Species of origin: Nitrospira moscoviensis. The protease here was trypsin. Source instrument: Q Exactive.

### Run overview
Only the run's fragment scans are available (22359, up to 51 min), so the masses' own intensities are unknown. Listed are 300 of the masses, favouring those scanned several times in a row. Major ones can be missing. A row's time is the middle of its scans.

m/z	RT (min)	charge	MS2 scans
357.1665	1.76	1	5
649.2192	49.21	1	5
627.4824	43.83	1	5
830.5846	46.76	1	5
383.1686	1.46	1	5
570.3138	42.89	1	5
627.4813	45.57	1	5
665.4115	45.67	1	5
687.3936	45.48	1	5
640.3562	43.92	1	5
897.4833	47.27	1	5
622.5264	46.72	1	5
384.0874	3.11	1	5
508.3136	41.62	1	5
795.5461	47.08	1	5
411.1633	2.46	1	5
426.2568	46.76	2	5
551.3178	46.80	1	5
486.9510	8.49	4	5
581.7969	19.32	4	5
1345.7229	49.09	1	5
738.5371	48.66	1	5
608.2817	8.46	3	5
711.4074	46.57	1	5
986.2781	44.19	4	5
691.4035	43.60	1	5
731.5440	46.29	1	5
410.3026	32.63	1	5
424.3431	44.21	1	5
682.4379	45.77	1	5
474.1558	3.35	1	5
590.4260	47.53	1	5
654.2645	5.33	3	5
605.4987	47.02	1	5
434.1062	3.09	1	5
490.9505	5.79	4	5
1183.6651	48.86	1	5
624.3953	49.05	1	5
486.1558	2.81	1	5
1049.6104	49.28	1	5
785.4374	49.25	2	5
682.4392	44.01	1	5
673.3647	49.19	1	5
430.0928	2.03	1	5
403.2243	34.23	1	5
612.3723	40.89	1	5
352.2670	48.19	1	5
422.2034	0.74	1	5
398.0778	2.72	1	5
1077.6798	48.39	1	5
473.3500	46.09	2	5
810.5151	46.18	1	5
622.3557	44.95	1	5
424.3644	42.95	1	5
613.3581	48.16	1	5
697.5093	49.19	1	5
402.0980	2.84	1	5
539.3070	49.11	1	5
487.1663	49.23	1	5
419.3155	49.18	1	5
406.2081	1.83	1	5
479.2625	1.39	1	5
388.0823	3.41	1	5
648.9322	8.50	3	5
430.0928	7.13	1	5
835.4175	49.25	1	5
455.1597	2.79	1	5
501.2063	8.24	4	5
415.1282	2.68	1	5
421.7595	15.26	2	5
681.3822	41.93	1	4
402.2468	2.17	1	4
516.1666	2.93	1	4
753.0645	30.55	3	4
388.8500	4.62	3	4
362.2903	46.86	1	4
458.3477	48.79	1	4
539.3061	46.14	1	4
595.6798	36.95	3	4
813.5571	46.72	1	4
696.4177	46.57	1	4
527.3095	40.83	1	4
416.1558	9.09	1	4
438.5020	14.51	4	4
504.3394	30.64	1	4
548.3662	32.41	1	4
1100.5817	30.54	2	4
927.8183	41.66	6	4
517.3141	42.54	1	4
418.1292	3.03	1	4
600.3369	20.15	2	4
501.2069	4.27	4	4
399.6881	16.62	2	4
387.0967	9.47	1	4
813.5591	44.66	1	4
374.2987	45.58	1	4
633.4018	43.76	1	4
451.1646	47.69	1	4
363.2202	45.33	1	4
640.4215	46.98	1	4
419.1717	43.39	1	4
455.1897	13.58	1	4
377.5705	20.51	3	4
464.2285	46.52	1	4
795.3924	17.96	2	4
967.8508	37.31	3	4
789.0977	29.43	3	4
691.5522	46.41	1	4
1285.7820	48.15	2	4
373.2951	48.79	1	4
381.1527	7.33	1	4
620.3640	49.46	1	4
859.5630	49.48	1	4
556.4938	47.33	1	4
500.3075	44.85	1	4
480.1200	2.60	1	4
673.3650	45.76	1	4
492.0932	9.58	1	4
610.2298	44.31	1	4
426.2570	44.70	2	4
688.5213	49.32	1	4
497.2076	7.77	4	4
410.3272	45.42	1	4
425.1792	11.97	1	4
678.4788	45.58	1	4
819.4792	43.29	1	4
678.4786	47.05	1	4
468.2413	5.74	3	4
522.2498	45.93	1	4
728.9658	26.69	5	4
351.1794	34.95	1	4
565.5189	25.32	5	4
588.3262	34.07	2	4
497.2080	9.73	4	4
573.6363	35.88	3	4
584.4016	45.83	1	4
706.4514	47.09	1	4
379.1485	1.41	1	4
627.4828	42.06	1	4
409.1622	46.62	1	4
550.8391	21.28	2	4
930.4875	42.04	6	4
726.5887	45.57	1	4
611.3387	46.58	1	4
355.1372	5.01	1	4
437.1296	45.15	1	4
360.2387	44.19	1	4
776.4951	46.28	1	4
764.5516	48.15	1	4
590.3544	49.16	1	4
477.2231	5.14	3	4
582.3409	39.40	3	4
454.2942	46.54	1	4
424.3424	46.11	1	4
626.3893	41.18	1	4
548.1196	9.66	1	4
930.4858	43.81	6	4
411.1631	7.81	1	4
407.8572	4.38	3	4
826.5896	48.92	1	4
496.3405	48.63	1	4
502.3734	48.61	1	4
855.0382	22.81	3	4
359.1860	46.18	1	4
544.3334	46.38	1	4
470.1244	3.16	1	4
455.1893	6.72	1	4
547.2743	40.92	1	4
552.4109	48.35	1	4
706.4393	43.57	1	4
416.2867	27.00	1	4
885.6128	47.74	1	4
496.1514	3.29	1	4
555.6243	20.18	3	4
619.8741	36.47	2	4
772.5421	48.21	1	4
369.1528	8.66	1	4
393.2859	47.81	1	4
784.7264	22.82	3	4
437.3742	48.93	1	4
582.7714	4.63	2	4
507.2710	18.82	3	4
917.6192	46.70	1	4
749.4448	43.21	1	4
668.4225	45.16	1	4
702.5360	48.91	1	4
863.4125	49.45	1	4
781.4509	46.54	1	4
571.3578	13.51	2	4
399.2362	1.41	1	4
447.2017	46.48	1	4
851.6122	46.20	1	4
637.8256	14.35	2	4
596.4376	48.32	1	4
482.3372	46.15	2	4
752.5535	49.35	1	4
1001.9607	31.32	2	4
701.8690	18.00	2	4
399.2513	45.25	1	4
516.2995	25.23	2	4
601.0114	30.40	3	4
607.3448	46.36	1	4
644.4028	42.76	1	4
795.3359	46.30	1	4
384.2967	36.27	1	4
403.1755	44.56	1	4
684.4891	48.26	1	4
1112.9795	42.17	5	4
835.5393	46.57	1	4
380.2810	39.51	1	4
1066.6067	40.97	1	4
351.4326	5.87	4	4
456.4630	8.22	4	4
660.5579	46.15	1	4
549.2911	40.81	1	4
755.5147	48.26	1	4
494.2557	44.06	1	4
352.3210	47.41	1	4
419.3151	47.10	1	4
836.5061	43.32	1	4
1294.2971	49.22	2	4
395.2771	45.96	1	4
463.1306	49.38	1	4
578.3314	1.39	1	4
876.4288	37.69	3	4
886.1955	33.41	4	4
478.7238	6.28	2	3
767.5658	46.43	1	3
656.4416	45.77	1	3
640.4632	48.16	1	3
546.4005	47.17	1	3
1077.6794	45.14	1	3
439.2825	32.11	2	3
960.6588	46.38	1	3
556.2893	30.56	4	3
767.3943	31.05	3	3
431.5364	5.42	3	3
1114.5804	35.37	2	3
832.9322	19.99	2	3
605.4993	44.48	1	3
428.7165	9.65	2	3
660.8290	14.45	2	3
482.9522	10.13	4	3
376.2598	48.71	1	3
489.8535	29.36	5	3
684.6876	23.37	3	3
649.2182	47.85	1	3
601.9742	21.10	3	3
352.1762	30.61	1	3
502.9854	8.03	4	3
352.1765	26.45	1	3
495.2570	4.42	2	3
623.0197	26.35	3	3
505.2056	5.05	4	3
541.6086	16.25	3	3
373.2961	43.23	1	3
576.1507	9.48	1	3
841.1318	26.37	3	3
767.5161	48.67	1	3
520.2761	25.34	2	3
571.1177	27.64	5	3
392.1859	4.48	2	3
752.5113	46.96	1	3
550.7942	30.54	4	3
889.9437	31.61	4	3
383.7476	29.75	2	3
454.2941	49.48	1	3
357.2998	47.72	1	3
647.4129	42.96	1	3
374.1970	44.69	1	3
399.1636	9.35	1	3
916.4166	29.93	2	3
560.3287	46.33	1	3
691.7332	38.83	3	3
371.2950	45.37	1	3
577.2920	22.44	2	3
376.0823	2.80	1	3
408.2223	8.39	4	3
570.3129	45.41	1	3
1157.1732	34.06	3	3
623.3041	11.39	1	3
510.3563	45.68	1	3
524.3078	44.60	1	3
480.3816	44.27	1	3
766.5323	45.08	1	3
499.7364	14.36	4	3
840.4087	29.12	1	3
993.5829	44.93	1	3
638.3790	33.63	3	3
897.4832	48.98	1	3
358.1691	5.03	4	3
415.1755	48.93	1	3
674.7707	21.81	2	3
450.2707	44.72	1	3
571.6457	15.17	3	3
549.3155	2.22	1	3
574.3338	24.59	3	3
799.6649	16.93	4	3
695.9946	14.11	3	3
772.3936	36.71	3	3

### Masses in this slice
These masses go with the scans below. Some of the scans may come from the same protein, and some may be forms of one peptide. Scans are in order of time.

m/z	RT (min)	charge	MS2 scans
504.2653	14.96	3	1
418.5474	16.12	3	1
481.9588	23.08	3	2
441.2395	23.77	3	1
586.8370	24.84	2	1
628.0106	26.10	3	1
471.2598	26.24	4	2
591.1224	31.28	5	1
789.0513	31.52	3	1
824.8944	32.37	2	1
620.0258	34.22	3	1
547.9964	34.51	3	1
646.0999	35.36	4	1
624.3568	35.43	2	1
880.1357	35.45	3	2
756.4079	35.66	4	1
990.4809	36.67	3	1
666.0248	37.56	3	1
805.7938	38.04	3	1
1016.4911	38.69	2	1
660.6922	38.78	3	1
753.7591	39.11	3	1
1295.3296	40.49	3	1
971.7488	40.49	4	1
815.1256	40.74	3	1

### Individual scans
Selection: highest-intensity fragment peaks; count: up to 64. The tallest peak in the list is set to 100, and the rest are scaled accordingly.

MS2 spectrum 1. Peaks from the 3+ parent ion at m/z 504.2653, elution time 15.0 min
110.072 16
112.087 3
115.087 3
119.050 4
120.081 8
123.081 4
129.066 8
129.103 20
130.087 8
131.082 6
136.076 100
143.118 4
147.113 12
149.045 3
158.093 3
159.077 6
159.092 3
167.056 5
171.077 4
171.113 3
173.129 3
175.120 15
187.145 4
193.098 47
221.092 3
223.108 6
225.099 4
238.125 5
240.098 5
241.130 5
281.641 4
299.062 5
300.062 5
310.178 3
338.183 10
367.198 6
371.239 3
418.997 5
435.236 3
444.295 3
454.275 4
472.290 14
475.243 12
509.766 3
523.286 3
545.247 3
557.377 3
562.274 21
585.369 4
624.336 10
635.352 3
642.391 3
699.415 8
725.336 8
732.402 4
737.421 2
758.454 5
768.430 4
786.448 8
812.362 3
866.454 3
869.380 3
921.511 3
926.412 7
Explained peaks: 175.120 [y1 +R] | 338.183 [y2 +Y] | 475.243 [y3 +H] | 238.125 [y3^2] | 562.274 [y4 +S] | 281.641 [y4^2] | 725.336 [y5 +Y] | 812.362 [y6 +S] | 869.380 [y7 +G] | 926.412 [y8 +G] | 371.239 [b3 +TRL] | 472.290 [b4 +T] | 585.369 [b5 +I] | 642.391 [b6 +G] | 699.415 [b7 +G] | 786.448 [b8 +S] | 158.093 [y1-NH3] | 545.247 [y4-NH3] | 241.130 [b2-NH3] | 454.275 [b4-H2O] | 768.430 [b8-H2O] | 509.766 [b10-H2O^2] | 444.295 [a4] | 557.377 [a5] | 758.454 [a8] | 143.118 [IG-CO internal] | 171.113 [IG internal] | 225.099 [SH internal] | 110.072 [H immonium] | 112.087 [R-NH3 immonium] | 136.076 [Y immonium]
Rank 1: TRLTIGGSYSHYR (prob. 99%)
Source protein: TonB-dependent receptor (NITMOv2_1614, A0A0K2GAR6)

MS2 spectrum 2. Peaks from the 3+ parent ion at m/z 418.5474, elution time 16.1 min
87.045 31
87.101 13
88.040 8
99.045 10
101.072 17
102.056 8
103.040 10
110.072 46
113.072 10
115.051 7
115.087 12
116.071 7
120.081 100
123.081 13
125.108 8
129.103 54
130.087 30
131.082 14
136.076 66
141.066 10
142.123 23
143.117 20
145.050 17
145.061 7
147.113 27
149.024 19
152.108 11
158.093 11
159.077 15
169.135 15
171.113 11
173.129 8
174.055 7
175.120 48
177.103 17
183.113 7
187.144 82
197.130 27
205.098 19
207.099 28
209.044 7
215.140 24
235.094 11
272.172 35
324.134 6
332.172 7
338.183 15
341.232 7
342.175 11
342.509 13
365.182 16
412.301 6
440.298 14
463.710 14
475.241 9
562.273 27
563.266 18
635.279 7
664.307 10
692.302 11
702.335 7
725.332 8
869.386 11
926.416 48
Against scan 1, this peptide measures about 257.15 Da lighter. Recurring here: that scan's y1, y2, y3, y4, y5, y7 and y8. Shifted by that mass: that scan's b4 to 215.140 (b2 here).
Explained peaks: 175.120 [y1 +R] | 338.183 [y2 +Y] | 475.241 [y3 +H] | 562.273 [y4 +S] | 725.332 [y5 +Y] | 869.386 [y7 +GS] | 926.416 [y8 +G] | 463.710 [y8^2] | 215.140 [b2 +LT] | 158.093 [y1-NH3] | 197.130 [b2-H2O] | 187.144 [a2] | 110.072 [H immonium] | 136.076 [Y immonium]
Rank 1: LTIGGSYSHYR (prob. 99%)
Source protein: TonB-dependent receptor (NITMOv2_1614, A0A0K2GAR6)

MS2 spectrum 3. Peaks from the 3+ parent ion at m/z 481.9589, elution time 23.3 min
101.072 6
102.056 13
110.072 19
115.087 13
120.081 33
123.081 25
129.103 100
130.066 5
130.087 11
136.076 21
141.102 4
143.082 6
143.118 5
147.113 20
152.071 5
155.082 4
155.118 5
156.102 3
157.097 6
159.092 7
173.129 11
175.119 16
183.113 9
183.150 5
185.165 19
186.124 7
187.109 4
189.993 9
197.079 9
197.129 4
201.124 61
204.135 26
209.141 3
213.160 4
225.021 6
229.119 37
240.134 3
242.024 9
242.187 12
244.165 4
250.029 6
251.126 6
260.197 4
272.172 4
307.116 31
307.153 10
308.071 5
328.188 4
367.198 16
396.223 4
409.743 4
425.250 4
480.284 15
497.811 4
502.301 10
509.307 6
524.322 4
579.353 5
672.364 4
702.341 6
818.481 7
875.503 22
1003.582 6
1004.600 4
Explained peaks: 147.113 [y1 +K] | 204.135 [y2 +G] | 367.198 [y3 +Y] | 480.284 [y4 +L] | 579.353 [y5 +V] | 818.481 [y8 +PAA] | 409.743 [y8^2] | 875.503 [y9 +G] | 502.301 [y10^2 +K] | 229.119 [b2 +VE] | 328.188 [b3 +V] | 129.103 [y1-H2O] | 130.087 [y1-NH3] | 186.124 [y2-H2O] | 187.109 [y2-NH3] | 201.124 [a2] | 240.134 [PAA internal] | 102.056 [E immonium] | 136.076 [Y immonium]
Rank 1: VEVLKGPAAVLYGK (prob. 99%)
Source protein: TonB-dependent receptor (NITMOv2_1614, A0A0K2GAR6)

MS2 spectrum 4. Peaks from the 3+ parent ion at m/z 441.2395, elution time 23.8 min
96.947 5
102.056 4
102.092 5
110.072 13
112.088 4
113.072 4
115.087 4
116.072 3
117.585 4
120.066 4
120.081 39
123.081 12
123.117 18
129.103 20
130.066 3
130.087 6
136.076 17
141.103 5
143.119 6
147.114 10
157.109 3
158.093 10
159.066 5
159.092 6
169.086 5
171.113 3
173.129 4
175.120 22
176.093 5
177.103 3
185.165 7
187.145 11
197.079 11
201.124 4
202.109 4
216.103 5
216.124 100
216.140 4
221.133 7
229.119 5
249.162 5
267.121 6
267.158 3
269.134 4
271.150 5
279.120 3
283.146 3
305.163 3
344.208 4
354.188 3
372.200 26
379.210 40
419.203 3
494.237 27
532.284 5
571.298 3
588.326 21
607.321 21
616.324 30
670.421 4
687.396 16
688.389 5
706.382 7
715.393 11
Explained peaks: 175.120 [y1 +R] | 379.210 [y3 +GF] | 494.237 [y4 +D] | 607.321 [y5 +L] | 271.150 [b2 +RN] | 372.200 [b3 +T] | 616.324 [b5 +PF] | 715.393 [b6 +V] | 157.109 [y1-H2O] | 158.093 [y1-NH3] | 305.163 [y2-NH3] | 354.188 [b3-H2O] | 344.208 [a3] | 588.326 [a5] | 687.396 [a6] | 112.088 [R-NH3 immonium] | 120.081 [F immonium]
Rank 1: RNTPFVLDGFR (prob. 99%)
Source protein: TonB-dependent receptor (NITMOv2_1614, A0A0K2GAR6)

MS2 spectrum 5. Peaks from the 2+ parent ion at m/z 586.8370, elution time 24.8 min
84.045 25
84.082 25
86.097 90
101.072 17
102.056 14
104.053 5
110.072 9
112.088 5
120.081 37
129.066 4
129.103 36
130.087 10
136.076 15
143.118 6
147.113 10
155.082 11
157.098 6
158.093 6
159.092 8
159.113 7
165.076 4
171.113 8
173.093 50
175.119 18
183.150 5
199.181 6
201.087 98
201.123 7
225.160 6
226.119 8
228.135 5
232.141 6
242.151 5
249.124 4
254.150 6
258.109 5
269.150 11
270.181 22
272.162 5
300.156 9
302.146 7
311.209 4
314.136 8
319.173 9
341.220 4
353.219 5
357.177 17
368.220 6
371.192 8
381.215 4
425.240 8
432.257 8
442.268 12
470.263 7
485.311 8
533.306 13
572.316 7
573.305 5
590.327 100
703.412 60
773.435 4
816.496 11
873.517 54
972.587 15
Explained peaks: 175.119 [y1 +R] | 232.141 [y2 +G] | 319.173 [y3 +S] | 432.257 [y4 +L] | 533.306 [y5 +T] | 590.327 [y6 +G] | 703.412 [y7 +I] | 816.496 [y8 +L] | 873.517 [y9 +G] | 972.587 [y10 +V] | 201.087 [b2 +AE] | 300.156 [b3 +V] | 357.177 [b4 +G] | 470.263 [b5 +L] | 158.093 [y1-NH3] | 302.146 [y3-NH3] | 572.316 [y6-H2O] | 573.305 [y6-NH3] | 173.093 [a2] | 272.162 [a3] | 442.268 [a5] | 129.103 [VG-CO internal] | 143.118 [GL-CO internal] | 157.098 [VG internal] | 171.113 [GL internal] | 201.123 [LS internal] | 270.181 [VGL internal] | 341.220 [GLIG internal] | 84.045 [E-H2O immonium] | 86.097 [L/I immonium] | 102.056 [E immonium] | 112.088 [R-NH3 immonium]
Rank 1: AEVGLIGTLSGR (prob. 99%)
Source protein: TonB-dependent receptor (NITMOv2_1614, A0A0K2GAR6)

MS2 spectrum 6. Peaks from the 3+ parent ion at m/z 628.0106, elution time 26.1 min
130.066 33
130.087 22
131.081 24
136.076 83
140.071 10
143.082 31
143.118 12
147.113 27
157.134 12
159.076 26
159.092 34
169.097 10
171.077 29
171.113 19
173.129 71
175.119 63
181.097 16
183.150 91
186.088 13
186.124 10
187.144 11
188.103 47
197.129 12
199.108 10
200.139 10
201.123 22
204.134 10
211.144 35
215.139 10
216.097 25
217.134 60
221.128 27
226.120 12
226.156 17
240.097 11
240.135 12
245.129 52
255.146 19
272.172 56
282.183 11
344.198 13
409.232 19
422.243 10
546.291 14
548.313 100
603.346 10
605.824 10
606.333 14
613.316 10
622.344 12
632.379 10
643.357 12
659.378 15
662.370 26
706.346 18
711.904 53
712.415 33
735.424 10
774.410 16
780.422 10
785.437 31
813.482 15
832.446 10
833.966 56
Explained peaks: 175.119 [y1 +R] | 272.172 [y2 +P] | 186.124 [y3^2 +V] | 622.344 [y5 +HN] | 735.424 [y6 +I] | 548.313 [y9^2 +GFR] | 605.824 [y10^2 +D] | 662.370 [y11^2 +L] | 711.904 [y12^2 +V] | 785.437 [y13^2 +F] | 833.966 [y14^2 +P] | 216.097 [b2 +NT] | 255.146 [y2-NH3] | 188.103 [a2] | 344.198 [PFV internal]
Rank 1: NTPFVLDGFRIHNVPR (prob. 99%)
Source protein: TonB-dependent receptor (NITMOv2_1614, A0A0K2GAR6)

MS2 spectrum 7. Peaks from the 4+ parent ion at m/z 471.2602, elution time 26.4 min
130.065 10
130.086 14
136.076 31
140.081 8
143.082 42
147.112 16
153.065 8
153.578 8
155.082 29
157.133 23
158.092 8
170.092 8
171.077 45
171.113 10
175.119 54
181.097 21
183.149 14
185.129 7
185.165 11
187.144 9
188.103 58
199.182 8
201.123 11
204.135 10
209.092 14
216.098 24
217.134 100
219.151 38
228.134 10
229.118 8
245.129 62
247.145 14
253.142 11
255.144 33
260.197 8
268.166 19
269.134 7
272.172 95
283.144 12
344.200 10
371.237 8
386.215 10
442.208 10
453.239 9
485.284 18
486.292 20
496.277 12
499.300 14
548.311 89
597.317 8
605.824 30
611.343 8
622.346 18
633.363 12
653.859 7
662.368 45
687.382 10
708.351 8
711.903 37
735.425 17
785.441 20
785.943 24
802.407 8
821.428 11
Same neutral mass as scan 6, at another charge and at about the same time. Shared peaks include scan 6's y2, y5, y6, y9^2, y10^2, y11^2, y12^2 and y13^2.
Explained peaks: 175.119 [y1 +R] | 272.172 [y2 +P] | 371.237 [y3 +V] | 485.284 [y4 +N] | 622.346 [y5 +H] | 735.425 [y6 +I] | 548.311 [y9^2 +GFR] | 605.824 [y10^2 +D] | 662.368 [y11^2 +L] | 711.903 [y12^2 +V] | 785.441 [y13^2 +F] | 216.098 [b2 +NT] | 158.092 [y1-NH3] | 255.144 [y2-NH3] | 597.317 [y10-NH3^2] | 653.859 [y11-NH3^2] | 442.208 [b4-H2O] | 188.103 [a2] | 201.123 [LD-CO internal] | 217.134 [PF-CO internal] | 219.151 [FV-CO internal] | 229.118 [LD internal] | 245.129 [PF internal] | 247.145 [FV internal] | 344.200 [PFV internal] | 785.943 [y13^2 13C]
Rank 1: NTPFVLDGFRIHNVPR (prob. 99%)
Source protein: TonB-dependent receptor (NITMOv2_1614, A0A0K2GAR6)

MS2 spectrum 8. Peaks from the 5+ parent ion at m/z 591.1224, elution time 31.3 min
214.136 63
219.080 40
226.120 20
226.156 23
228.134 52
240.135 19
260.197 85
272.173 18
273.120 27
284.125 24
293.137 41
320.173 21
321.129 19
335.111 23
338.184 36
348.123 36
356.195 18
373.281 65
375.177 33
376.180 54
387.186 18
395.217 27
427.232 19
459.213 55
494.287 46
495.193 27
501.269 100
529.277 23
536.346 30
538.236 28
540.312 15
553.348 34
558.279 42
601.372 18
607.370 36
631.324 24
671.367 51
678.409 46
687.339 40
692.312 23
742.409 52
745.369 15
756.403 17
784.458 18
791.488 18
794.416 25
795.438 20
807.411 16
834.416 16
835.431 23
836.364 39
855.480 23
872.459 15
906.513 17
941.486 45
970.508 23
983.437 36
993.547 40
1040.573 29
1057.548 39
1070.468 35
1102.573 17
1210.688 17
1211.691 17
Explained peaks: 459.213 [y3 +HM(ox)R] | 558.279 [y4 +V] | 671.367 [y5 +I] | 742.409 [y6 +A] | 855.480 [y7 +I] | 970.508 [y8 +D] | 1057.548 [y9 +S] | 529.277 [y9^2] | 228.134 [b2 +IN] | 356.195 [b3 +Q] | 427.232 [b4 +A] | 540.312 [b5 +L] | 1040.573 [b10] | 1210.688 [b12 +IG] | 395.217 [y3-CH4SO] | 494.287 [y4-CH4SO] | 607.370 [y5-CH4SO] | 678.409 [y6-CH4SO] | 791.488 [y7-CH4SO] | 906.513 [y8-CH4SO] | 993.547 [y9-CH4SO] | 338.184 [b3-H2O] | 273.120 [TGN internal] | 387.186 [SDIA internal] | 1211.691 [b12 13C]
Rank 1: INQALKDTVGIGIAETGNVSDIAIVHM(ox)R (prob. 90%)
Source protein: TonB-dependent receptor (NITMOv2_1614, A0A0K2GAR6)

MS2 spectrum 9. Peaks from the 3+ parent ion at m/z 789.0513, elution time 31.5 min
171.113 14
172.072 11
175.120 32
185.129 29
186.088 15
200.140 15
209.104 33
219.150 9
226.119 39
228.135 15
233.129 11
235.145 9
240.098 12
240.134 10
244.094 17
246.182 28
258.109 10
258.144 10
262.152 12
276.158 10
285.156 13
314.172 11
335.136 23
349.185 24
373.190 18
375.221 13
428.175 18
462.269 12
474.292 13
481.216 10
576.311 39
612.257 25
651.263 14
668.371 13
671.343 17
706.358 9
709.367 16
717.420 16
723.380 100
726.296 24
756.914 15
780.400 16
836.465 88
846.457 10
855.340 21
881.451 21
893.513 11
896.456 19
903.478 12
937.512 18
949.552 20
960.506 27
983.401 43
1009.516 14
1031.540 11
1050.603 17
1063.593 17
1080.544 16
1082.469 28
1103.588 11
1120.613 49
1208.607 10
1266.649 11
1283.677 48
Explained peaks: 175.120 [y1 +R] | 262.152 [y2 +S] | 349.185 [y3 +S] | 462.269 [y4 +L] | 576.311 [y5 +N] | 723.380 [y6 +F] | 836.465 [y7 +L] | 949.552 [y8 +L] | 1063.593 [y9 +N] | 1120.613 [y10 +G] | 1283.677 [y11 +Y] | 209.104 [b2 +AH] | 481.216 [b5 +SQG] | 612.257 [b6 +M] | 726.296 [b7 +N] | 855.340 [b8 +E] | 428.175 [b8^2] | 983.401 [b9 +Q] | 1082.469 [b10 +V] | 706.358 [y6-NH3] | 1103.588 [y10-NH3] | 1266.649 [y11-NH3] | 172.072 [GN internal] | 186.088 [QG internal] | 200.140 [QV-CO internal] | 228.135 [QV internal] | 240.098 [EQ-H2O internal] | 244.094 [NE internal] | 258.109 [EQ internal] | 285.156 [GNL internal] | 335.136 [YGN internal]
Rank 1: AHSQGMNEQVYGNLLFNLSSR (prob. 99%)
Source protein: TonB-dependent receptor (NITMOv2_1614, A0A0K2GAR6)

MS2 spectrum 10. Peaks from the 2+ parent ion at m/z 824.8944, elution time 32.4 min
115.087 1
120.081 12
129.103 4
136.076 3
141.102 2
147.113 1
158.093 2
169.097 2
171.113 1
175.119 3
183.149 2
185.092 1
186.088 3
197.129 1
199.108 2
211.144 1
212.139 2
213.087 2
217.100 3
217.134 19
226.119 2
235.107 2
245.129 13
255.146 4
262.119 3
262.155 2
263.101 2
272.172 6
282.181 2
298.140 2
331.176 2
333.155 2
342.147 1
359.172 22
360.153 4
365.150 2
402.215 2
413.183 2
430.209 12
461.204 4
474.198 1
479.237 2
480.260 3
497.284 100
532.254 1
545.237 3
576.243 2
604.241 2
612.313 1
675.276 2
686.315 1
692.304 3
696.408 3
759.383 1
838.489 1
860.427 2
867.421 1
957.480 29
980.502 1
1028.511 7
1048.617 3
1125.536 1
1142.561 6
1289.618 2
Explained peaks: 175.119 [y1 +R] | 272.172 [y2 +P] | 497.284 [y5 +PGA] | 612.313 [y6 +D] | 759.383 [y7 +F] | 860.427 [y8 +T] | 957.480 [y9 +P] | 479.237 [y9^2] | 1028.511 [y10 +A] | 1142.561 [y11 +N] | 1289.618 [y12 +F] | 263.101 [b2 +FD] | 360.153 [b3 +P] | 692.304 [b6 +FNA] | 158.093 [y1-NH3] | 255.146 [y2-NH3] | 480.260 [y5-NH3] | 1125.536 [y11-NH3] | 342.147 [b3-H2O] | 604.241 [b5-NH3] | 675.276 [b6-NH3] | 235.107 [a2] | 141.102 [AP-CO internal] | 169.097 [AP internal] | 171.113 [PT-CO internal] | 185.092 [DP-CO internal] | 186.088 [NA internal] | 199.108 [PT internal] | 213.087 [DP internal] | 217.134 [PF-CO internal] | 226.119 [PGA internal] | 245.129 [PF internal] | 262.119 [FN internal] | 333.155 [FNA internal] | 359.172 [PFN internal] | 430.209 [PFNA internal] | 461.204 [PTFD internal] | 474.198 [DPFN internal] | 120.081 [F immonium]
Rank 1: FDPFNAPTFDPGAPR (prob. 99%)
Source protein: TonB-dependent receptor (NITMOv2_1614, A0A0K2GAR6)

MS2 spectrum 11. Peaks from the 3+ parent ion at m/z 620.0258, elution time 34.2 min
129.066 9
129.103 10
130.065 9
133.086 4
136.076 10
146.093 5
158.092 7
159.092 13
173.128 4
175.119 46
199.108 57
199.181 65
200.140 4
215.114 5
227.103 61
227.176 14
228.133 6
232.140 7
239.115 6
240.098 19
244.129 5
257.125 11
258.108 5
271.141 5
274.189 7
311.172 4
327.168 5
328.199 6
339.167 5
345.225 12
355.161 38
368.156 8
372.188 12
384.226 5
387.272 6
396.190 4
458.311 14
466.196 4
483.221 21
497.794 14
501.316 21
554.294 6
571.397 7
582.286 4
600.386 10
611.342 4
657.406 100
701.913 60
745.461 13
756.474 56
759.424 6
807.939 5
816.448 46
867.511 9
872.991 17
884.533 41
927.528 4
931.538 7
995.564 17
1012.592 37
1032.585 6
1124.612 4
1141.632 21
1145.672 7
Explained peaks: 175.119 [y1 +R] | 232.140 [y2 +G] | 345.225 [y3 +L] | 458.311 [y4 +I] | 571.397 [y5 +L] | 745.461 [y7 +SS] | 931.538 [y8 +W] | 1032.585 [y9 +T] | 1145.672 [y10 +L] | 701.913 [y12^2 +TR] | 759.424 [y13^2 +D] | 816.448 [y14^2 +N] | 872.991 [y15^2 +I] | 227.176 [b2 +II] | 927.528 [b8] | 158.092 [y1-NH3] | 215.114 [y2-NH3] | 328.199 [y3-NH3] | 807.939 [y14-NH3^2] | 199.181 [a2] | 159.092 [W immonium]
Rank 1: IINDTRLTWSSLILGR (prob. 99%)
Source protein: TonB-dependent receptor (NITMOv2_1614, A0A0K2GAR6)

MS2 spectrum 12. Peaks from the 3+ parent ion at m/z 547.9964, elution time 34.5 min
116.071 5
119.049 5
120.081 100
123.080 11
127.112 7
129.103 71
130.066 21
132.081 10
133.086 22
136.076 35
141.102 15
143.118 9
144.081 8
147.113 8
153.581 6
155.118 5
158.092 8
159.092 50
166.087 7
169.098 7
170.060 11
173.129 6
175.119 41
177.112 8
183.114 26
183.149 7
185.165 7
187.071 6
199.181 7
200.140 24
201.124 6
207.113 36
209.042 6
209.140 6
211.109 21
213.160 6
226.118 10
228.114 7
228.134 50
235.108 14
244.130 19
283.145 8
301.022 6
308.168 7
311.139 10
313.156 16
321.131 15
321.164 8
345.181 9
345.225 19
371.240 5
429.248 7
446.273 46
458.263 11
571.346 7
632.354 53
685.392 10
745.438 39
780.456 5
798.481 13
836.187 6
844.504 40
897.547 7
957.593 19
Explained peaks: 175.119 [y1 +R] | 345.225 [y3 +GL] | 446.273 [y4 +T] | 632.354 [y5 +W] | 745.438 [y6 +L] | 844.504 [y7 +V] | 957.593 [y8 +I] | 228.134 [b2 +LN] | 685.392 [b6] | 798.481 [b7 +I] | 897.547 [b8 +V] | 158.092 [y1-NH3] | 429.248 [y4-NH3] | 308.168 [y5-NH3^2] | 211.109 [b2-NH3] | 780.456 [b7-H2O] | 200.140 [a2] | 185.165 [IV-CO internal] | 213.160 [IV internal] | 244.130 [DK internal] | 458.263 [LTDK internal] | 159.092 [W immonium]
Rank 1: LNLTDKIVLWTGLR (prob. 99%)
Source protein: TonB-dependent receptor (NITMOv2_1614, A0A0K2GAR6)

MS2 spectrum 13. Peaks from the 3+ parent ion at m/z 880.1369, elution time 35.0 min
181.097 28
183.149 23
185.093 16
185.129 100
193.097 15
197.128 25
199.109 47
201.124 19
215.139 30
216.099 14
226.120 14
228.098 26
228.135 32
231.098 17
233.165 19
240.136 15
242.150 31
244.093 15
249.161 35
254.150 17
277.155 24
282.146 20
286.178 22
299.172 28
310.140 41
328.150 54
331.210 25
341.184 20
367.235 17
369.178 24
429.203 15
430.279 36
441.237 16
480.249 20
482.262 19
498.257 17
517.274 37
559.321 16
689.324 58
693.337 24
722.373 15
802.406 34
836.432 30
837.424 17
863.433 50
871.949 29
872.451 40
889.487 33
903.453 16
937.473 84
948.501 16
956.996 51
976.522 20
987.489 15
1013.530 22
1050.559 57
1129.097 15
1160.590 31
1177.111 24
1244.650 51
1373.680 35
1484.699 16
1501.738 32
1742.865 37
Explained peaks: 331.210 [y3 +GVR] | 430.279 [y4 +V] | 559.321 [y5 +E] | 722.373 [y6 +Y] | 836.432 [y7 +N] | 937.473 [y8 +T] | 1050.559 [y9 +L] | 1244.650 [y10 +H(cam)] | 1373.680 [y11 +E] | 1501.738 [y12 +Q] | 1742.865 [y15 +GAL] | 871.949 [y15^2] | 956.996 [y17^2 +GI] | 1013.530 [y18^2 +L] | 1177.111 [y21^2 +PTE] | 185.129 [b2 +AI] | 286.178 [b3 +T] | 517.274 [y9-NH3^2] | 1484.699 [y12-NH3] | 863.433 [y15-NH3^2] | 948.501 [y17-NH3^2] | 181.097 [TP-H2O internal] | 197.128 [IT-H2O internal] | 199.109 [TP internal] | 215.139 [IT internal] | 216.099 [TN internal] | 228.135 [GIG internal] | 231.098 [TE internal] | 242.150 [LQ internal] | 299.172 [GIGA internal] | 310.140 [PTE-H2O internal] | 328.150 [PTE internal] | 441.237 [PTEL internal] | 498.257 [PTELG internal] | 872.451 [y15^2 13C]
Rank 1: AITPTELGIGALQEH(cam)LTNYEVGVR (prob. 85%); alternatively none of these (prob. 15%)
Source protein: TonB-dependent receptor (NITMOv2_1614, A0A0K2GAR6)

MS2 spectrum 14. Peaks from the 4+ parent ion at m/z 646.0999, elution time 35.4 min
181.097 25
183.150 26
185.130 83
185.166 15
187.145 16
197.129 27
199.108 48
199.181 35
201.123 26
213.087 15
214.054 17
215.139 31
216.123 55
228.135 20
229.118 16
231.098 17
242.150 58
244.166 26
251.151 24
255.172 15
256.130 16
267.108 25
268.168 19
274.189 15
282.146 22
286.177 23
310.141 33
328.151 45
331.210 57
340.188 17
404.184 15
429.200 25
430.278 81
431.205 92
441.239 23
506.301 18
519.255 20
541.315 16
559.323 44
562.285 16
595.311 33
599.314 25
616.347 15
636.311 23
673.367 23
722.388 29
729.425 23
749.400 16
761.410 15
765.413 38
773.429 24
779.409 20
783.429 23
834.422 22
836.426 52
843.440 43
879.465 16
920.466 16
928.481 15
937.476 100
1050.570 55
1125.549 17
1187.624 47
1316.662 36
Against scan 13, this peptide measures about 57.02 Da lighter. Shared peaks include scan 13's b3, y3, y4, y5, y6, y7, y8 and y9. Moved by the same mass, divided by the ion's charge: that scan's y10 to 1187.624, y11 to 1316.662, y15^2 to 843.440.
Explained peaks: 274.189 [y2 +VR] | 331.210 [y3 +G] | 430.278 [y4 +V] | 559.323 [y5 +E] | 722.388 [y6 +Y] | 836.426 [y7 +N] | 937.476 [y8 +T] | 1050.570 [y9 +L] | 1187.624 [y10 +H] | 1316.662 [y11 +E] | 779.409 [y13^2 +LQ] | 843.440 [y15^2 +GA] | 185.130 [b2 +AI] | 286.177 [b3 +T] | 783.429 [b8] | 541.315 [y5-H2O] | 268.168 [b3-H2O] | 595.311 [b6-H2O] | 765.413 [b8-H2O] | 181.097 [TP-H2O internal] | 187.145 [IT-CO internal] | 197.129 [IT-H2O internal] | 199.108 [TP internal] | 201.123 [EV-CO internal] | 213.087 [TE-H2O internal] | 215.139 [IT internal] | 228.135 [GIG internal] | 229.118 [EV internal] | 231.098 [TE internal] | 242.150 [LQ internal] | 251.151 [HL internal] | 267.108 [EH internal] | 310.141 [PTE-H2O internal] | 328.151 [PTE internal] | 429.200 [TPTE internal] | 441.239 [PTEL internal]
Rank 1: AITPTELGIGALQEHLTNYEVGVR (prob. 99%)
Source protein: TonB-dependent receptor (NITMOv2_1614, A0A0K2GAR6)

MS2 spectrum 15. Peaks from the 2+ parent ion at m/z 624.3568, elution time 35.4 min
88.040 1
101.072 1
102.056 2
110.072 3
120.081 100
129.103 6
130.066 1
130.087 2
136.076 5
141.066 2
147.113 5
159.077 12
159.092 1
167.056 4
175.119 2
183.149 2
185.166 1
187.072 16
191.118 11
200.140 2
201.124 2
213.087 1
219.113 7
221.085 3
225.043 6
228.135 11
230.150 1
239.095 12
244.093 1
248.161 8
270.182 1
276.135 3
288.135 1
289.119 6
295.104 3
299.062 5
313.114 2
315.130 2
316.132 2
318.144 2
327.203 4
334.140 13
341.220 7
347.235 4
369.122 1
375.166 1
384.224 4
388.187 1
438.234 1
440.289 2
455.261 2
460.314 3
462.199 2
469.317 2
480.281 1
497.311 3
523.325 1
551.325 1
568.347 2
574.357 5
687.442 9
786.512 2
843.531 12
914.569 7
Explained peaks: 147.113 [y1 +K] | 248.161 [y2 +T] | 460.314 [y4 +LV] | 574.357 [y5 +N] | 687.442 [y6 +I] | 786.512 [y7 +V] | 843.531 [y8 +G] | 914.569 [y9 +A] | 187.072 [b2 +DA] | 334.140 [b3 +F] | 462.199 [b5 +AG] | 129.103 [y1-H2O] | 130.087 [y1-NH3] | 230.150 [y2-H2O] | 316.132 [b3-H2O] | 88.040 [a1] | 159.077 [a2] | 191.118 [AF-CO internal] | 200.140 [IN-CO internal] | 201.124 [VT internal] | 219.113 [AF internal] | 228.135 [IN internal] | 270.182 [GVI internal] | 276.135 [FAG internal] | 327.203 [VIN internal] | 341.220 [INL internal] | 384.224 [GVIN internal] | 440.289 [VINL internal] | 120.081 [F immonium]
Rank 1: DAFAGVINLVTK (prob. 99%)
Source protein: TonB-dependent receptor (NITMOv2_1614, A0A0K2GAR6)

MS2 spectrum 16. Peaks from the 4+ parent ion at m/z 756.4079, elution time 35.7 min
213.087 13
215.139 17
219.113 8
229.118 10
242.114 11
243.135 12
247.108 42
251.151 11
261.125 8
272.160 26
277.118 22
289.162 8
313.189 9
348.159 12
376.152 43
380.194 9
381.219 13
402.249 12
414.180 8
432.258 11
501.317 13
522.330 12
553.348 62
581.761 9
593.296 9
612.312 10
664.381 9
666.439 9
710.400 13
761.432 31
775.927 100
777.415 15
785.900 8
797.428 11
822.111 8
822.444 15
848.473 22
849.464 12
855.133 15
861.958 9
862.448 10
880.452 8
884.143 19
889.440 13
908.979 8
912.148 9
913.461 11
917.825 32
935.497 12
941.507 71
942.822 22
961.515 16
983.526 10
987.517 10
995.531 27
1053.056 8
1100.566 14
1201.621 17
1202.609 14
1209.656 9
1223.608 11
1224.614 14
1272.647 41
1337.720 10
Explained peaks: 289.162 [y2 +NR] | 402.249 [y3 +L] | 501.317 [y4 +V] | 664.381 [y5 +Y] | 761.432 [y6 +P] | 381.219 [y6^2] | 848.473 [y7 +S] | 995.531 [y8 +F] | 1209.656 [y10 +TI] | 1337.720 [y11 +Q] | 775.927 [y13^2 +GR] | 861.958 [y15^2 +GD] | 822.111 [y21^3] | 855.133 [y22^3 +V] | 884.143 [y23^3 +S] | 917.825 [y24^3 +T] | 941.507 [y25^3 +A] | 272.160 [b3 +SLA] | 912.148 [b25^3] | 348.159 [SPY internal] | 822.444 [y21^3 13C]
Rank 1: SLATSVETIRELGDGRQTIFSPYVLNR (prob. 99%)
Source protein: TonB-dependent receptor (NITMOv2_1614, A0A0K2GAR6)

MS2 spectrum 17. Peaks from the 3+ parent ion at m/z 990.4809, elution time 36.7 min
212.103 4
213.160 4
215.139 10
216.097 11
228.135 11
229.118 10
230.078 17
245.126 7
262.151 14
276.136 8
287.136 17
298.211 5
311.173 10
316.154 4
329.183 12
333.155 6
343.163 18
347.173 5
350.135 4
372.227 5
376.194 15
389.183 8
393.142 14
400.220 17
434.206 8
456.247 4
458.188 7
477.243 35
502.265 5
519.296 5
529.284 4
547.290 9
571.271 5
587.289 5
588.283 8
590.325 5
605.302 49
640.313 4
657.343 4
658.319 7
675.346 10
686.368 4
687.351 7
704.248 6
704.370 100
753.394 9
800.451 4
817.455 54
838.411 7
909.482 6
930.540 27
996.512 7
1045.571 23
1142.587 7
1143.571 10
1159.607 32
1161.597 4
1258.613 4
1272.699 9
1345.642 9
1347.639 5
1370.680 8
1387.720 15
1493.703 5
Explained peaks: 262.151 [y2 +SR] | 376.194 [y3 +N] | 477.243 [y4 +T] | 605.302 [y5 +Q] | 704.370 [y6 +V] | 817.455 [y7 +I] | 930.540 [y8 +L] | 1045.571 [y9 +D] | 1159.607 [y10 +N] | 1272.699 [y11 +L] | 1387.720 [y12 +D] | 215.139 [b2 +IT] | 329.183 [b3 +N] | 400.220 [b4 +A] | 547.290 [b5 +F] | 675.346 [b6 +Q] | 838.411 [b7 +Y] | 245.126 [y2-NH3] | 587.289 [y5-H2O] | 1142.587 [y10-NH3] | 311.173 [b3-H2O] | 657.343 [b6-H2O] | 658.319 [b6-NH3] | 372.227 [a4] | 519.296 [a5] | 213.160 [IV internal] | 216.097 [TN internal] | 228.135 [LN internal] | 229.118 [LD internal] | 230.078 [ND internal] | 276.136 [FQ internal] | 287.136 [TNA internal] | 333.155 [NAF internal] | 343.163 [DLN internal] | 347.173 [AFQ internal] | 434.206 [TNAF internal] | 456.247 [LDLN internal] | 458.188 [DLND internal]
Rank 1: ITNAFQYNNSNDSLDLNDLIVQTNSR (prob. 99%)
Source protein: TonB-dependent receptor (NITMOv2_1614, A0A0K2GAR6)

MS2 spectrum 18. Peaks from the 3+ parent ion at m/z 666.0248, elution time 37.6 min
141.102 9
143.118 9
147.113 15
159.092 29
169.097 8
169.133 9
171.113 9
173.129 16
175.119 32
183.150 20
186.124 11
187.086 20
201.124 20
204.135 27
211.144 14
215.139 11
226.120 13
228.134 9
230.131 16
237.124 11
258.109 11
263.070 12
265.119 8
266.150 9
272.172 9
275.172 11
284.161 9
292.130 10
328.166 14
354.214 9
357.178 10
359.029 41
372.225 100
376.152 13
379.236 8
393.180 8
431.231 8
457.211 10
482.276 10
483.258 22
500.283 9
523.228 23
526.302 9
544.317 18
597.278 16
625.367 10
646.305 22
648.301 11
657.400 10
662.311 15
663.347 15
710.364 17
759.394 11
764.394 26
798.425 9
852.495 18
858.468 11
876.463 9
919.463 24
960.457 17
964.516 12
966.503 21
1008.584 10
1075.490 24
Explained peaks: 147.113 [y1 +K] | 204.135 [y2 +G] | 275.172 [y3 +A] | 372.225 [y4 +P] | 500.283 [y5 +Q] | 663.347 [y6 +Y] | 764.394 [y7 +T] | 964.516 [y9 +SL] | 211.144 [b2 +LP] | 544.317 [b5 +SVF] | 657.400 [b6 +L] | 919.463 [b8 +M(ox)D] | 186.124 [y2-H2O] | 354.214 [y4-H2O] | 483.258 [y5-NH3] | 379.236 [b4-H2O] | 526.302 [b5-H2O] | 183.150 [a2] | 226.120 [PAG internal] | 266.150 [PSV-H2O internal] | 284.161 [PSV internal] | 376.152 [LM(ox)D internal] | 393.180 [TYQ internal] | 431.231 [PSVF internal]
Rank 1: LPSVFLM(ox)DLSLTYQPAGK (prob. 99%)
Source protein: TonB-dependent receptor (NITMOv2_1614, A0A0K2GAR6)

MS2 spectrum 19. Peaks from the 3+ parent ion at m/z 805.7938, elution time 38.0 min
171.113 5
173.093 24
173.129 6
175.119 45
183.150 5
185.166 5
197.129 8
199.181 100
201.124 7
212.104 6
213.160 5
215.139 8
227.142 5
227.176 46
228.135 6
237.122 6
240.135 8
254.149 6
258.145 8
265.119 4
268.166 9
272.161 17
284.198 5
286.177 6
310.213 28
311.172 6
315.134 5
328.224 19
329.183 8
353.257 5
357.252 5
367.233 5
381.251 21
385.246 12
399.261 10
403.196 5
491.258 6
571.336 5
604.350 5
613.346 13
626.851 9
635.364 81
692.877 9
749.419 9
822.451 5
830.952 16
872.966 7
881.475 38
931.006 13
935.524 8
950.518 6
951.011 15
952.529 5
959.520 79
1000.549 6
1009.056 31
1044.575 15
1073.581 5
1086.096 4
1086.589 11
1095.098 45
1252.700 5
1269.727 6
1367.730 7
Explained peaks: 175.119 [y1 +R] | 1269.727 [y11] | 635.364 [y11^2] | 692.877 [y12^2 +D] | 749.419 [y13^2 +L] | 830.952 [y14^2 +Y] | 881.475 [y15^2 +T] | 931.006 [y16^2 +V] | 959.520 [y17^2 +G] | 1009.056 [y18^2 +V] | 1044.575 [y19^2 +A] | 1095.098 [y20^2 +T] | 227.176 [b2 +LI] | 328.224 [b3 +T] | 399.261 [b4 +A] | 571.336 [y5-NH3] | 935.524 [y8-NH3] | 1252.700 [y11-NH3] | 626.851 [y11-NH3^2] | 1367.730 [y12-NH3] | 872.966 [y15-NH3^2] | 950.518 [y17-H2O^2] | 951.011 [y17-NH3^2] | 1000.549 [y18-NH3^2] | 1086.096 [y20-H2O^2] | 1086.589 [y20-NH3^2] | 310.213 [b3-H2O] | 381.251 [b4-H2O] | 199.181 [a2] | 171.113 [AV internal] | 173.093 [TA internal] | 173.129 [VT-CO internal] | 197.129 [IT-H2O internal] | 201.124 [VT internal] | 215.139 [IT internal] | 228.135 [AVG internal] | 237.122 [TY-CO internal] | 240.135 [GVT-H2O internal] | 254.149 [TAV-H2O internal] | 258.145 [GVT internal] | 265.119 [TY internal] | 268.166 [ITA-H2O internal] | 272.161 [TAV internal] | 286.177 [ITA internal] | 329.183 [TAVG internal] | 385.246 [ITAV internal]
Rank 1: LITAVGVTYLDAFVNHLSAVRR (prob. 99%)
Source protein: TonB-dependent receptor (NITMOv2_1614, A0A0K2GAR6)

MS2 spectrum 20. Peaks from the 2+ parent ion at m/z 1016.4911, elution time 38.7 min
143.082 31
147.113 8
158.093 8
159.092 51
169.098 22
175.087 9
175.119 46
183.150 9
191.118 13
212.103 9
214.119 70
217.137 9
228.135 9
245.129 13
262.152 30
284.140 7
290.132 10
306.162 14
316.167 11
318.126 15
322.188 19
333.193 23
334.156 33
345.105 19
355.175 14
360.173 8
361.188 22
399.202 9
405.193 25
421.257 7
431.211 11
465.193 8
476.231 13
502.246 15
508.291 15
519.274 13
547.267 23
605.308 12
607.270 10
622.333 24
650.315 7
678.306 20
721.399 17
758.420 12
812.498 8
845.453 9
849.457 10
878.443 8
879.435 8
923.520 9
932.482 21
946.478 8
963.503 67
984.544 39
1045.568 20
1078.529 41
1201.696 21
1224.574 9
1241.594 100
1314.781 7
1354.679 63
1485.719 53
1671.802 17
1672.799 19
Explained peaks: 175.119 [y1 +R] | 322.188 [y2 +F] | 421.257 [y3 +V] | 508.291 [y4 +S] | 622.333 [y5 +N] | 721.399 [y6 +V] | 849.457 [y7 +Q] | 963.503 [y8 +N] | 1078.529 [y9 +D] | 1241.594 [y10 +Y] | 1354.679 [y11 +I] | 1485.719 [y12 +M] | 1671.802 [y13 +W] | 143.082 [b2 +AA] | 214.119 [b3 +A] | 361.188 [b4 +F] | 547.267 [b5 +W] | 678.306 [b6 +M] | 158.093 [y1-NH3] | 605.308 [y5-NH3] | 946.478 [y8-NH3] | 1224.574 [y10-NH3] | 333.193 [a4] | 519.274 [a5] | 650.315 [a6] | 228.135 [QV internal] | 290.132 [WM-CO internal] | 306.162 [FW-CO internal] | 318.126 [WM internal] | 334.156 [FW internal] | 405.193 [AFW internal] | 431.211 [WMI internal] | 465.193 [FWM internal] | 476.231 [AAFW internal] | 159.092 [W immonium] | 1672.799 [y13 13C]
Rank 1: AAAFWMIYDNQVNSVFR (prob. 99%)
Source protein: TonB-dependent receptor (NITMOv2_1614, A0A0K2GAR6)

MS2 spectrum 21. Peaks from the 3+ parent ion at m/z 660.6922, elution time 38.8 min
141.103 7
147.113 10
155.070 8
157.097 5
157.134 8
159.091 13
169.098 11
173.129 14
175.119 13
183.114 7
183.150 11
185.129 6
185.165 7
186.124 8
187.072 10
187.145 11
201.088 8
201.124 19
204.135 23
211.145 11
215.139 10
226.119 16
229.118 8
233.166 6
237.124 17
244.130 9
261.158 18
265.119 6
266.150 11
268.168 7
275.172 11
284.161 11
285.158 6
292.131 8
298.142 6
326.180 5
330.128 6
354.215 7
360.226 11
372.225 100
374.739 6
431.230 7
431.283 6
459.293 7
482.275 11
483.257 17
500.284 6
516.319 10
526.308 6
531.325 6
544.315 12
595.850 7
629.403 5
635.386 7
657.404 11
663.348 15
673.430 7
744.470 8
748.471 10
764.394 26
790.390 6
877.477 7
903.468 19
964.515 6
Against scan 18, the neutral mass is about 16.00 Da lighter. Recurring here: scan 18's y1, y2, y3, y4, y5, y6, y7 and y9. Moved by the same mass: scan 18's b8 to 903.468.
Explained peaks: 147.113 [y1 +K] | 204.135 [y2 +G] | 275.172 [y3 +A] | 372.225 [y4 +P] | 500.284 [y5 +Q] | 663.348 [y6 +Y] | 764.394 [y7 +T] | 877.477 [y8 +L] | 964.515 [y9 +S] | 211.145 [b2 +LP] | 544.315 [b5 +SVF] | 657.404 [b6 +L] | 903.468 [b8 +MD] | 186.124 [y2-H2O] | 354.215 [y4-H2O] | 483.257 [y5-NH3] | 526.308 [b5-H2O] | 183.150 [a2] | 516.319 [a5] | 629.403 [a6] | 141.103 [PA-CO internal] | 169.098 [PA internal] | 173.129 [LS-CO internal] | 183.114 [LS-H2O internal] | 187.145 [LT-CO internal] | 201.124 [LS internal] | 215.139 [LT internal] | 226.119 [QP internal] | 229.118 [DL internal] | 237.124 [TY-CO internal] | 265.119 [TY internal] | 266.150 [PSV-H2O internal] | 284.161 [PSV internal] | 292.131 [YQ internal] | 360.226 [VFL internal] | 431.230 [PSVF internal]
Rank 1: LPSVFLMDLSLTYQPAGK (prob. 99%)
Source protein: TonB-dependent receptor (NITMOv2_1614, A0A0K2GAR6)

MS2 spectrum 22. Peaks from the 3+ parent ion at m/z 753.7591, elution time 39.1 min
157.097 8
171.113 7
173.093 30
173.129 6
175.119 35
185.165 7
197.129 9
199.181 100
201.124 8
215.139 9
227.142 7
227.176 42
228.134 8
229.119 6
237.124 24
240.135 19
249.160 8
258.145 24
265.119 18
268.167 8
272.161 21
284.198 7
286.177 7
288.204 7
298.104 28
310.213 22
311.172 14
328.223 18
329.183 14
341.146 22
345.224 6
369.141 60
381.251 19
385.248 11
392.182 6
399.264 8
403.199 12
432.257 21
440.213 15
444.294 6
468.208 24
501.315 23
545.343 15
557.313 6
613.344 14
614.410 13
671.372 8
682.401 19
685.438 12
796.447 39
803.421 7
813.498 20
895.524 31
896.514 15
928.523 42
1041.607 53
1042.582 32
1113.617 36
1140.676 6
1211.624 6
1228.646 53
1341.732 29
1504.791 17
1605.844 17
Compared with scan 19, the neutral mass is about 156.10 Da lighter. The peaks in common include scan 19's b2, b3, b4 and y1. Shifted by that mass, divided by the ion's charge: scan 19's y11 to 1113.617 (y10 here), y11^2 to 557.313 (y10^2 here), y13^2 to 671.372 (y12^2 here), y15^2 to 803.421 (y14^2 here).
Explained peaks: 175.119 [y1 +R] | 345.224 [y3 +AV] | 432.257 [y4 +S] | 545.343 [y5 +L] | 682.401 [y6 +H] | 796.447 [y7 +N] | 1042.582 [y9 +FV] | 1113.617 [y10 +A] | 557.313 [y10^2] | 1228.646 [y11 +D] | 1341.732 [y12 +L] | 671.372 [y12^2] | 1504.791 [y13 +Y] | 1605.844 [y14 +T] | 803.421 [y14^2] | 227.176 [b2 +LI] | 328.223 [b3 +T] | 399.264 [b4 +A] | 1211.624 [y11-NH3] | 310.213 [b3-H2O] | 381.251 [b4-H2O] | 199.181 [a2] | 157.097 [VG internal] | 171.113 [AV internal] | 173.093 [TA internal] | 173.129 [VT-CO internal] | 197.129 [IT-H2O internal] | 201.124 [VT internal] | 215.139 [IT internal] | 228.134 [AVG internal] | 229.119 [LD internal] | 237.124 [TY-CO internal] | 240.135 [GVT-H2O internal] | 258.145 [GVT internal] | 265.119 [TY internal] | 268.167 [ITA-H2O internal] | 272.161 [TAV internal] | 286.177 [ITA internal] | 329.183 [TAVG internal] | 385.248 [ITAV internal] | 392.182 [YLD internal]
Rank 1: LITAVGVTYLDAFVNHLSAVR (prob. 99%)
Source protein: TonB-dependent receptor (NITMOv2_1614, A0A0K2GAR6)

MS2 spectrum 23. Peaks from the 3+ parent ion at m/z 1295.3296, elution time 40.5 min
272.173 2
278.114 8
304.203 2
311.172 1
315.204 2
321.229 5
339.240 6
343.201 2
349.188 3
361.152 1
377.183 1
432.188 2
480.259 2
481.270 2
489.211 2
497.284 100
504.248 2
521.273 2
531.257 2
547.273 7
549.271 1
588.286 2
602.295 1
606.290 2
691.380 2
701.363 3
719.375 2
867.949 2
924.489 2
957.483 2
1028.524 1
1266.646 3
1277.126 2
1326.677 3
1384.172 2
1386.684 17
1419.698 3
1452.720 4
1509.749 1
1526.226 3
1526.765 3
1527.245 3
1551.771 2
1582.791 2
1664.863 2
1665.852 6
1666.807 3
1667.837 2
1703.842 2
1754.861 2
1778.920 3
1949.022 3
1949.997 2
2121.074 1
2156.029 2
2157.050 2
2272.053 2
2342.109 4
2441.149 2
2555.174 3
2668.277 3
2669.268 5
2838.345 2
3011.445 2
Explained peaks: 272.173 [y2 +PR] | 497.284 [y5 +PGA] | 957.483 [y9] | 1028.524 [y10 +A] | 1386.684 [y13 +PFN] | 1277.126 [y23^2] | 1326.677 [y24^2 +V] | 1384.172 [y25^2 +D] | 2838.345 [y26 +A] | 1419.698 [y26^2] | 1582.791 [y29^2 +LNV] | 1667.837 [y31^2 +GI] | 278.114 [b3 +GYG] | 377.183 [b4 +V] | 549.271 [b6 +TA] | 606.290 [b7 +G] | 719.375 [b8 +I] | 480.259 [y5-NH3] | 531.257 [b6-H2O] | 588.286 [b7-H2O] | 701.363 [b8-H2O] | 349.188 [a4] | 521.273 [a6] | 691.380 [a8] | 343.201 [TAGI internal]
Rank 1: GYGVTAGILNVADVTYNSLAVRFDPFNAPTFDPGAPR isolated at M+1 (prob. 90%)
Source protein: TonB-dependent receptor (NITMOv2_1614, A0A0K2GAR6)

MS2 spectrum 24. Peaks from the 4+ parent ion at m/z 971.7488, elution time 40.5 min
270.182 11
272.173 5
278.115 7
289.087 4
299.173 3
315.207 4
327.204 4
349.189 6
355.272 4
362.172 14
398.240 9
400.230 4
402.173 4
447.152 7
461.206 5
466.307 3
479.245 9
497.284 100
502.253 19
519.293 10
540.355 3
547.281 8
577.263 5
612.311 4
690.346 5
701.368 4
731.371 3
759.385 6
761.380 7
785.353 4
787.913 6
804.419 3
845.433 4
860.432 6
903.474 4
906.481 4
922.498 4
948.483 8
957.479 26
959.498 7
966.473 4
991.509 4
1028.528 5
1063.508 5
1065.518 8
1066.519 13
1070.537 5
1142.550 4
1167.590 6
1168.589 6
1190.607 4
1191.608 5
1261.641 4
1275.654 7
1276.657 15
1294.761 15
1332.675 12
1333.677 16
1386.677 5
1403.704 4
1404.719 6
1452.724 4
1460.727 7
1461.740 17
Explained peaks: 272.173 [y2 +PR] | 400.230 [y4 +GA] | 497.284 [y5 +P] | 612.311 [y6 +D] | 759.385 [y7 +F] | 860.432 [y8 +T] | 957.479 [y9 +P] | 479.245 [y9^2] | 1028.528 [y10 +A] | 1142.550 [y11 +N] | 1386.677 [y13 +PF] | 278.115 [b3 +GYG] | 1191.608 [b23^2] | 1460.727 [y27-NH3^2] | 701.368 [b8-H2O] | 327.204 [LNV internal] | 398.240 [GILN internal] | 461.206 [PTFD internal]
Rank 1: GYGVTAGILNVADVTYNSLAVRFDPFNAPTFDPGAPR isolated at M+1 (prob. 85%); alternatively none of these (prob. 15%)
Source protein: TonB-dependent receptor (NITMOv2_1614, A0A0K2GAR6)

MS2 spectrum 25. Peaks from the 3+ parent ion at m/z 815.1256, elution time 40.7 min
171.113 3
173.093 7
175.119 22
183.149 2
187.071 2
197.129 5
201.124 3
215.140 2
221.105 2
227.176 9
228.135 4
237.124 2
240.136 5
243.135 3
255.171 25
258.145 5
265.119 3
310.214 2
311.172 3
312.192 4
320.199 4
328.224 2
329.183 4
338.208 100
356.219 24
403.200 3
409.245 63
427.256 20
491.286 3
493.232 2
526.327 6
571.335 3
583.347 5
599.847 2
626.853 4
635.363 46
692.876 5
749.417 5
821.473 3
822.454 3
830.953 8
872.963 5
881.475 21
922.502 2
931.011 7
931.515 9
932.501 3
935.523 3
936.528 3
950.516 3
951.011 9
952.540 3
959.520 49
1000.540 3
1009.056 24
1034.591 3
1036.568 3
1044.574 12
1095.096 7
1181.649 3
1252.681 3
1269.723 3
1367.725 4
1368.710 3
Against scan 19, the neutral mass is about 28.00 Da heavier. Recurring here: scan 19's y13^2, y14^2, y15^2, y16^2, y17^2, y18^2, y19^2 and y20^2. Shifted by that mass: that scan's b2 to 255.171, b3 to 356.219, b4 to 427.256.
Explained peaks: 175.119 [y1 +R] | 952.540 [y8] | 599.847 [y10^2 +FV] | 1269.723 [y11 +A] | 635.363 [y11^2] | 692.876 [y12^2 +D] | 749.417 [y13^2 +L] | 830.953 [y14^2 +Y] | 881.475 [y15^2 +T] | 931.011 [y16^2 +V] | 959.520 [y17^2 +G] | 1009.056 [y18^2 +V] | 1044.574 [y19^2 +A] | 1095.096 [y20^2 +T] | 255.171 [b2 +(fo)-LI] | 356.219 [b3 +T] | 427.256 [b4 +A] | 526.327 [b5 +V] | 583.347 [b6 +G] | 571.335 [y5-NH3] | 821.473 [y7-NH3] | 935.523 [y8-NH3] | 1034.591 [y9-NH3] | 1181.649 [y10-NH3] | 626.853 [y11-NH3^2] | 1367.725 [y12-NH3] | 872.963 [y15-NH3^2] | 922.502 [y16-NH3^2] | 950.516 [y17-H2O^2] | 951.011 [y17-NH3^2] | 1000.540 [y18-NH3^2] | 338.208 [b3-H2O] | 409.245 [b4-H2O] | 227.176 [a2] | 328.224 [a3] | 171.113 [AV internal] | 173.093 [TA internal] | 187.071 [DA internal] | 197.129 [IT-H2O internal] | 201.124 [VT internal] | 215.140 [IT internal] | 228.135 [AVG internal] | 237.124 [TY-CO internal] | 240.136 [GVT-H2O internal] | 258.145 [GVT internal] | 265.119 [TY internal] | 329.183 [TAVG internal] | 493.232 [TYLD internal] | 931.515 [y16^2 13C] | 936.528 [y8-NH3 13C]
Rank 1: (fo)-LITAVGVTYLDAFVNHLSAVRR (prob. 90%)
Source protein: TonB-dependent receptor (NITMOv2_1614, A0A0K2GAR6)

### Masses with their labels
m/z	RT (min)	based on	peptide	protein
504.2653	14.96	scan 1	TRLTIGGSYSHYR	TonB-dependent receptor (A0A0K2GAR6)
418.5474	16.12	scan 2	LTIGGSYSHYR	TonB-dependent receptor (A0A0K2GAR6)
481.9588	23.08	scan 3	VEVLKGPAAVLYGK	TonB-dependent receptor (A0A0K2GAR6)
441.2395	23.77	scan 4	RNTPFVLDGFR	TonB-dependent receptor (A0A0K2GAR6)
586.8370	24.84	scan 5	AEVGLIGTLSGR	TonB-dependent receptor (A0A0K2GAR6)
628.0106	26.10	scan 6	NTPFVLDGFRIHNVPR	TonB-dependent receptor (A0A0K2GAR6)
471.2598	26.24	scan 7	NTPFVLDGFRIHNVPR	TonB-dependent receptor (A0A0K2GAR6)
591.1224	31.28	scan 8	INQALKDTVGIGIAETGNVSDIAIVHM(ox)R	TonB-dependent receptor (A0A0K2GAR6)
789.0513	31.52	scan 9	AHSQGMNEQVYGNLLFNLSSR	TonB-dependent receptor (A0A0K2GAR6)
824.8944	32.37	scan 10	FDPFNAPTFDPGAPR	TonB-dependent receptor (A0A0K2GAR6)
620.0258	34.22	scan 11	IINDTRLTWSSLILGR	TonB-dependent receptor (A0A0K2GAR6)
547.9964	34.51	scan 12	LNLTDKIVLWTGLR	TonB-dependent receptor (A0A0K2GAR6)
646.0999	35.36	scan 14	AITPTELGIGALQEHLTNYEVGVR	TonB-dependent receptor (A0A0K2GAR6)
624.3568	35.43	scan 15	DAFAGVINLVTK	TonB-dependent receptor (A0A0K2GAR6)
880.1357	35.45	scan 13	AITPTELGIGALQEH(cam)LTNYEVGVR	TonB-dependent receptor (A0A0K2GAR6)
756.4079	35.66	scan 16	SLATSVETIRELGDGRQTIFSPYVLNR	TonB-dependent receptor (A0A0K2GAR6)
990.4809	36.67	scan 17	ITNAFQYNNSNDSLDLNDLIVQTNSR	TonB-dependent receptor (A0A0K2GAR6)
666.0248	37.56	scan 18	LPSVFLM(ox)DLSLTYQPAGK	TonB-dependent receptor (A0A0K2GAR6)
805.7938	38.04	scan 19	LITAVGVTYLDAFVNHLSAVRR	TonB-dependent receptor (A0A0K2GAR6)
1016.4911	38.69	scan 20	AAAFWMIYDNQVNSVFR	TonB-dependent receptor (A0A0K2GAR6)
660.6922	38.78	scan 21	LPSVFLMDLSLTYQPAGK	TonB-dependent receptor (A0A0K2GAR6)
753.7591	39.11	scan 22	LITAVGVTYLDAFVNHLSAVR	TonB-dependent receptor (A0A0K2GAR6)
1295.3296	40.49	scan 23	GYGVTAGILNVADVTYNSLAVRFDPFNAPTFDPGAPR isolated at M+1	TonB-dependent receptor (A0A0K2GAR6)
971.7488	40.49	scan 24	GYGVTAGILNVADVTYNSLAVRFDPFNAPTFDPGAPR isolated at M+1	TonB-dependent receptor (A0A0K2GAR6)
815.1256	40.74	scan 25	(fo)-LITAVGVTYLDAFVNHLSAVRR	TonB-dependent receptor (A0A0K2GAR6)

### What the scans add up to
- Scans 1, 2, 3, 4, 5, 6, 7, 8, 9, 10, 11, 12, 13, 14, 15, 16, 17, 18, 19, 20, 21, 22, 23, 24 and 25: 20 peptides of TonB-dependent receptor (NITMOv2_1614, A0A0K2GAR6). These scans cover residues 90-117, 164-189, 243-276, 324-349, 359-374, 397-437, 496-519, 531-547, 577-614, 625-636 and 651-705 of its 715 residues.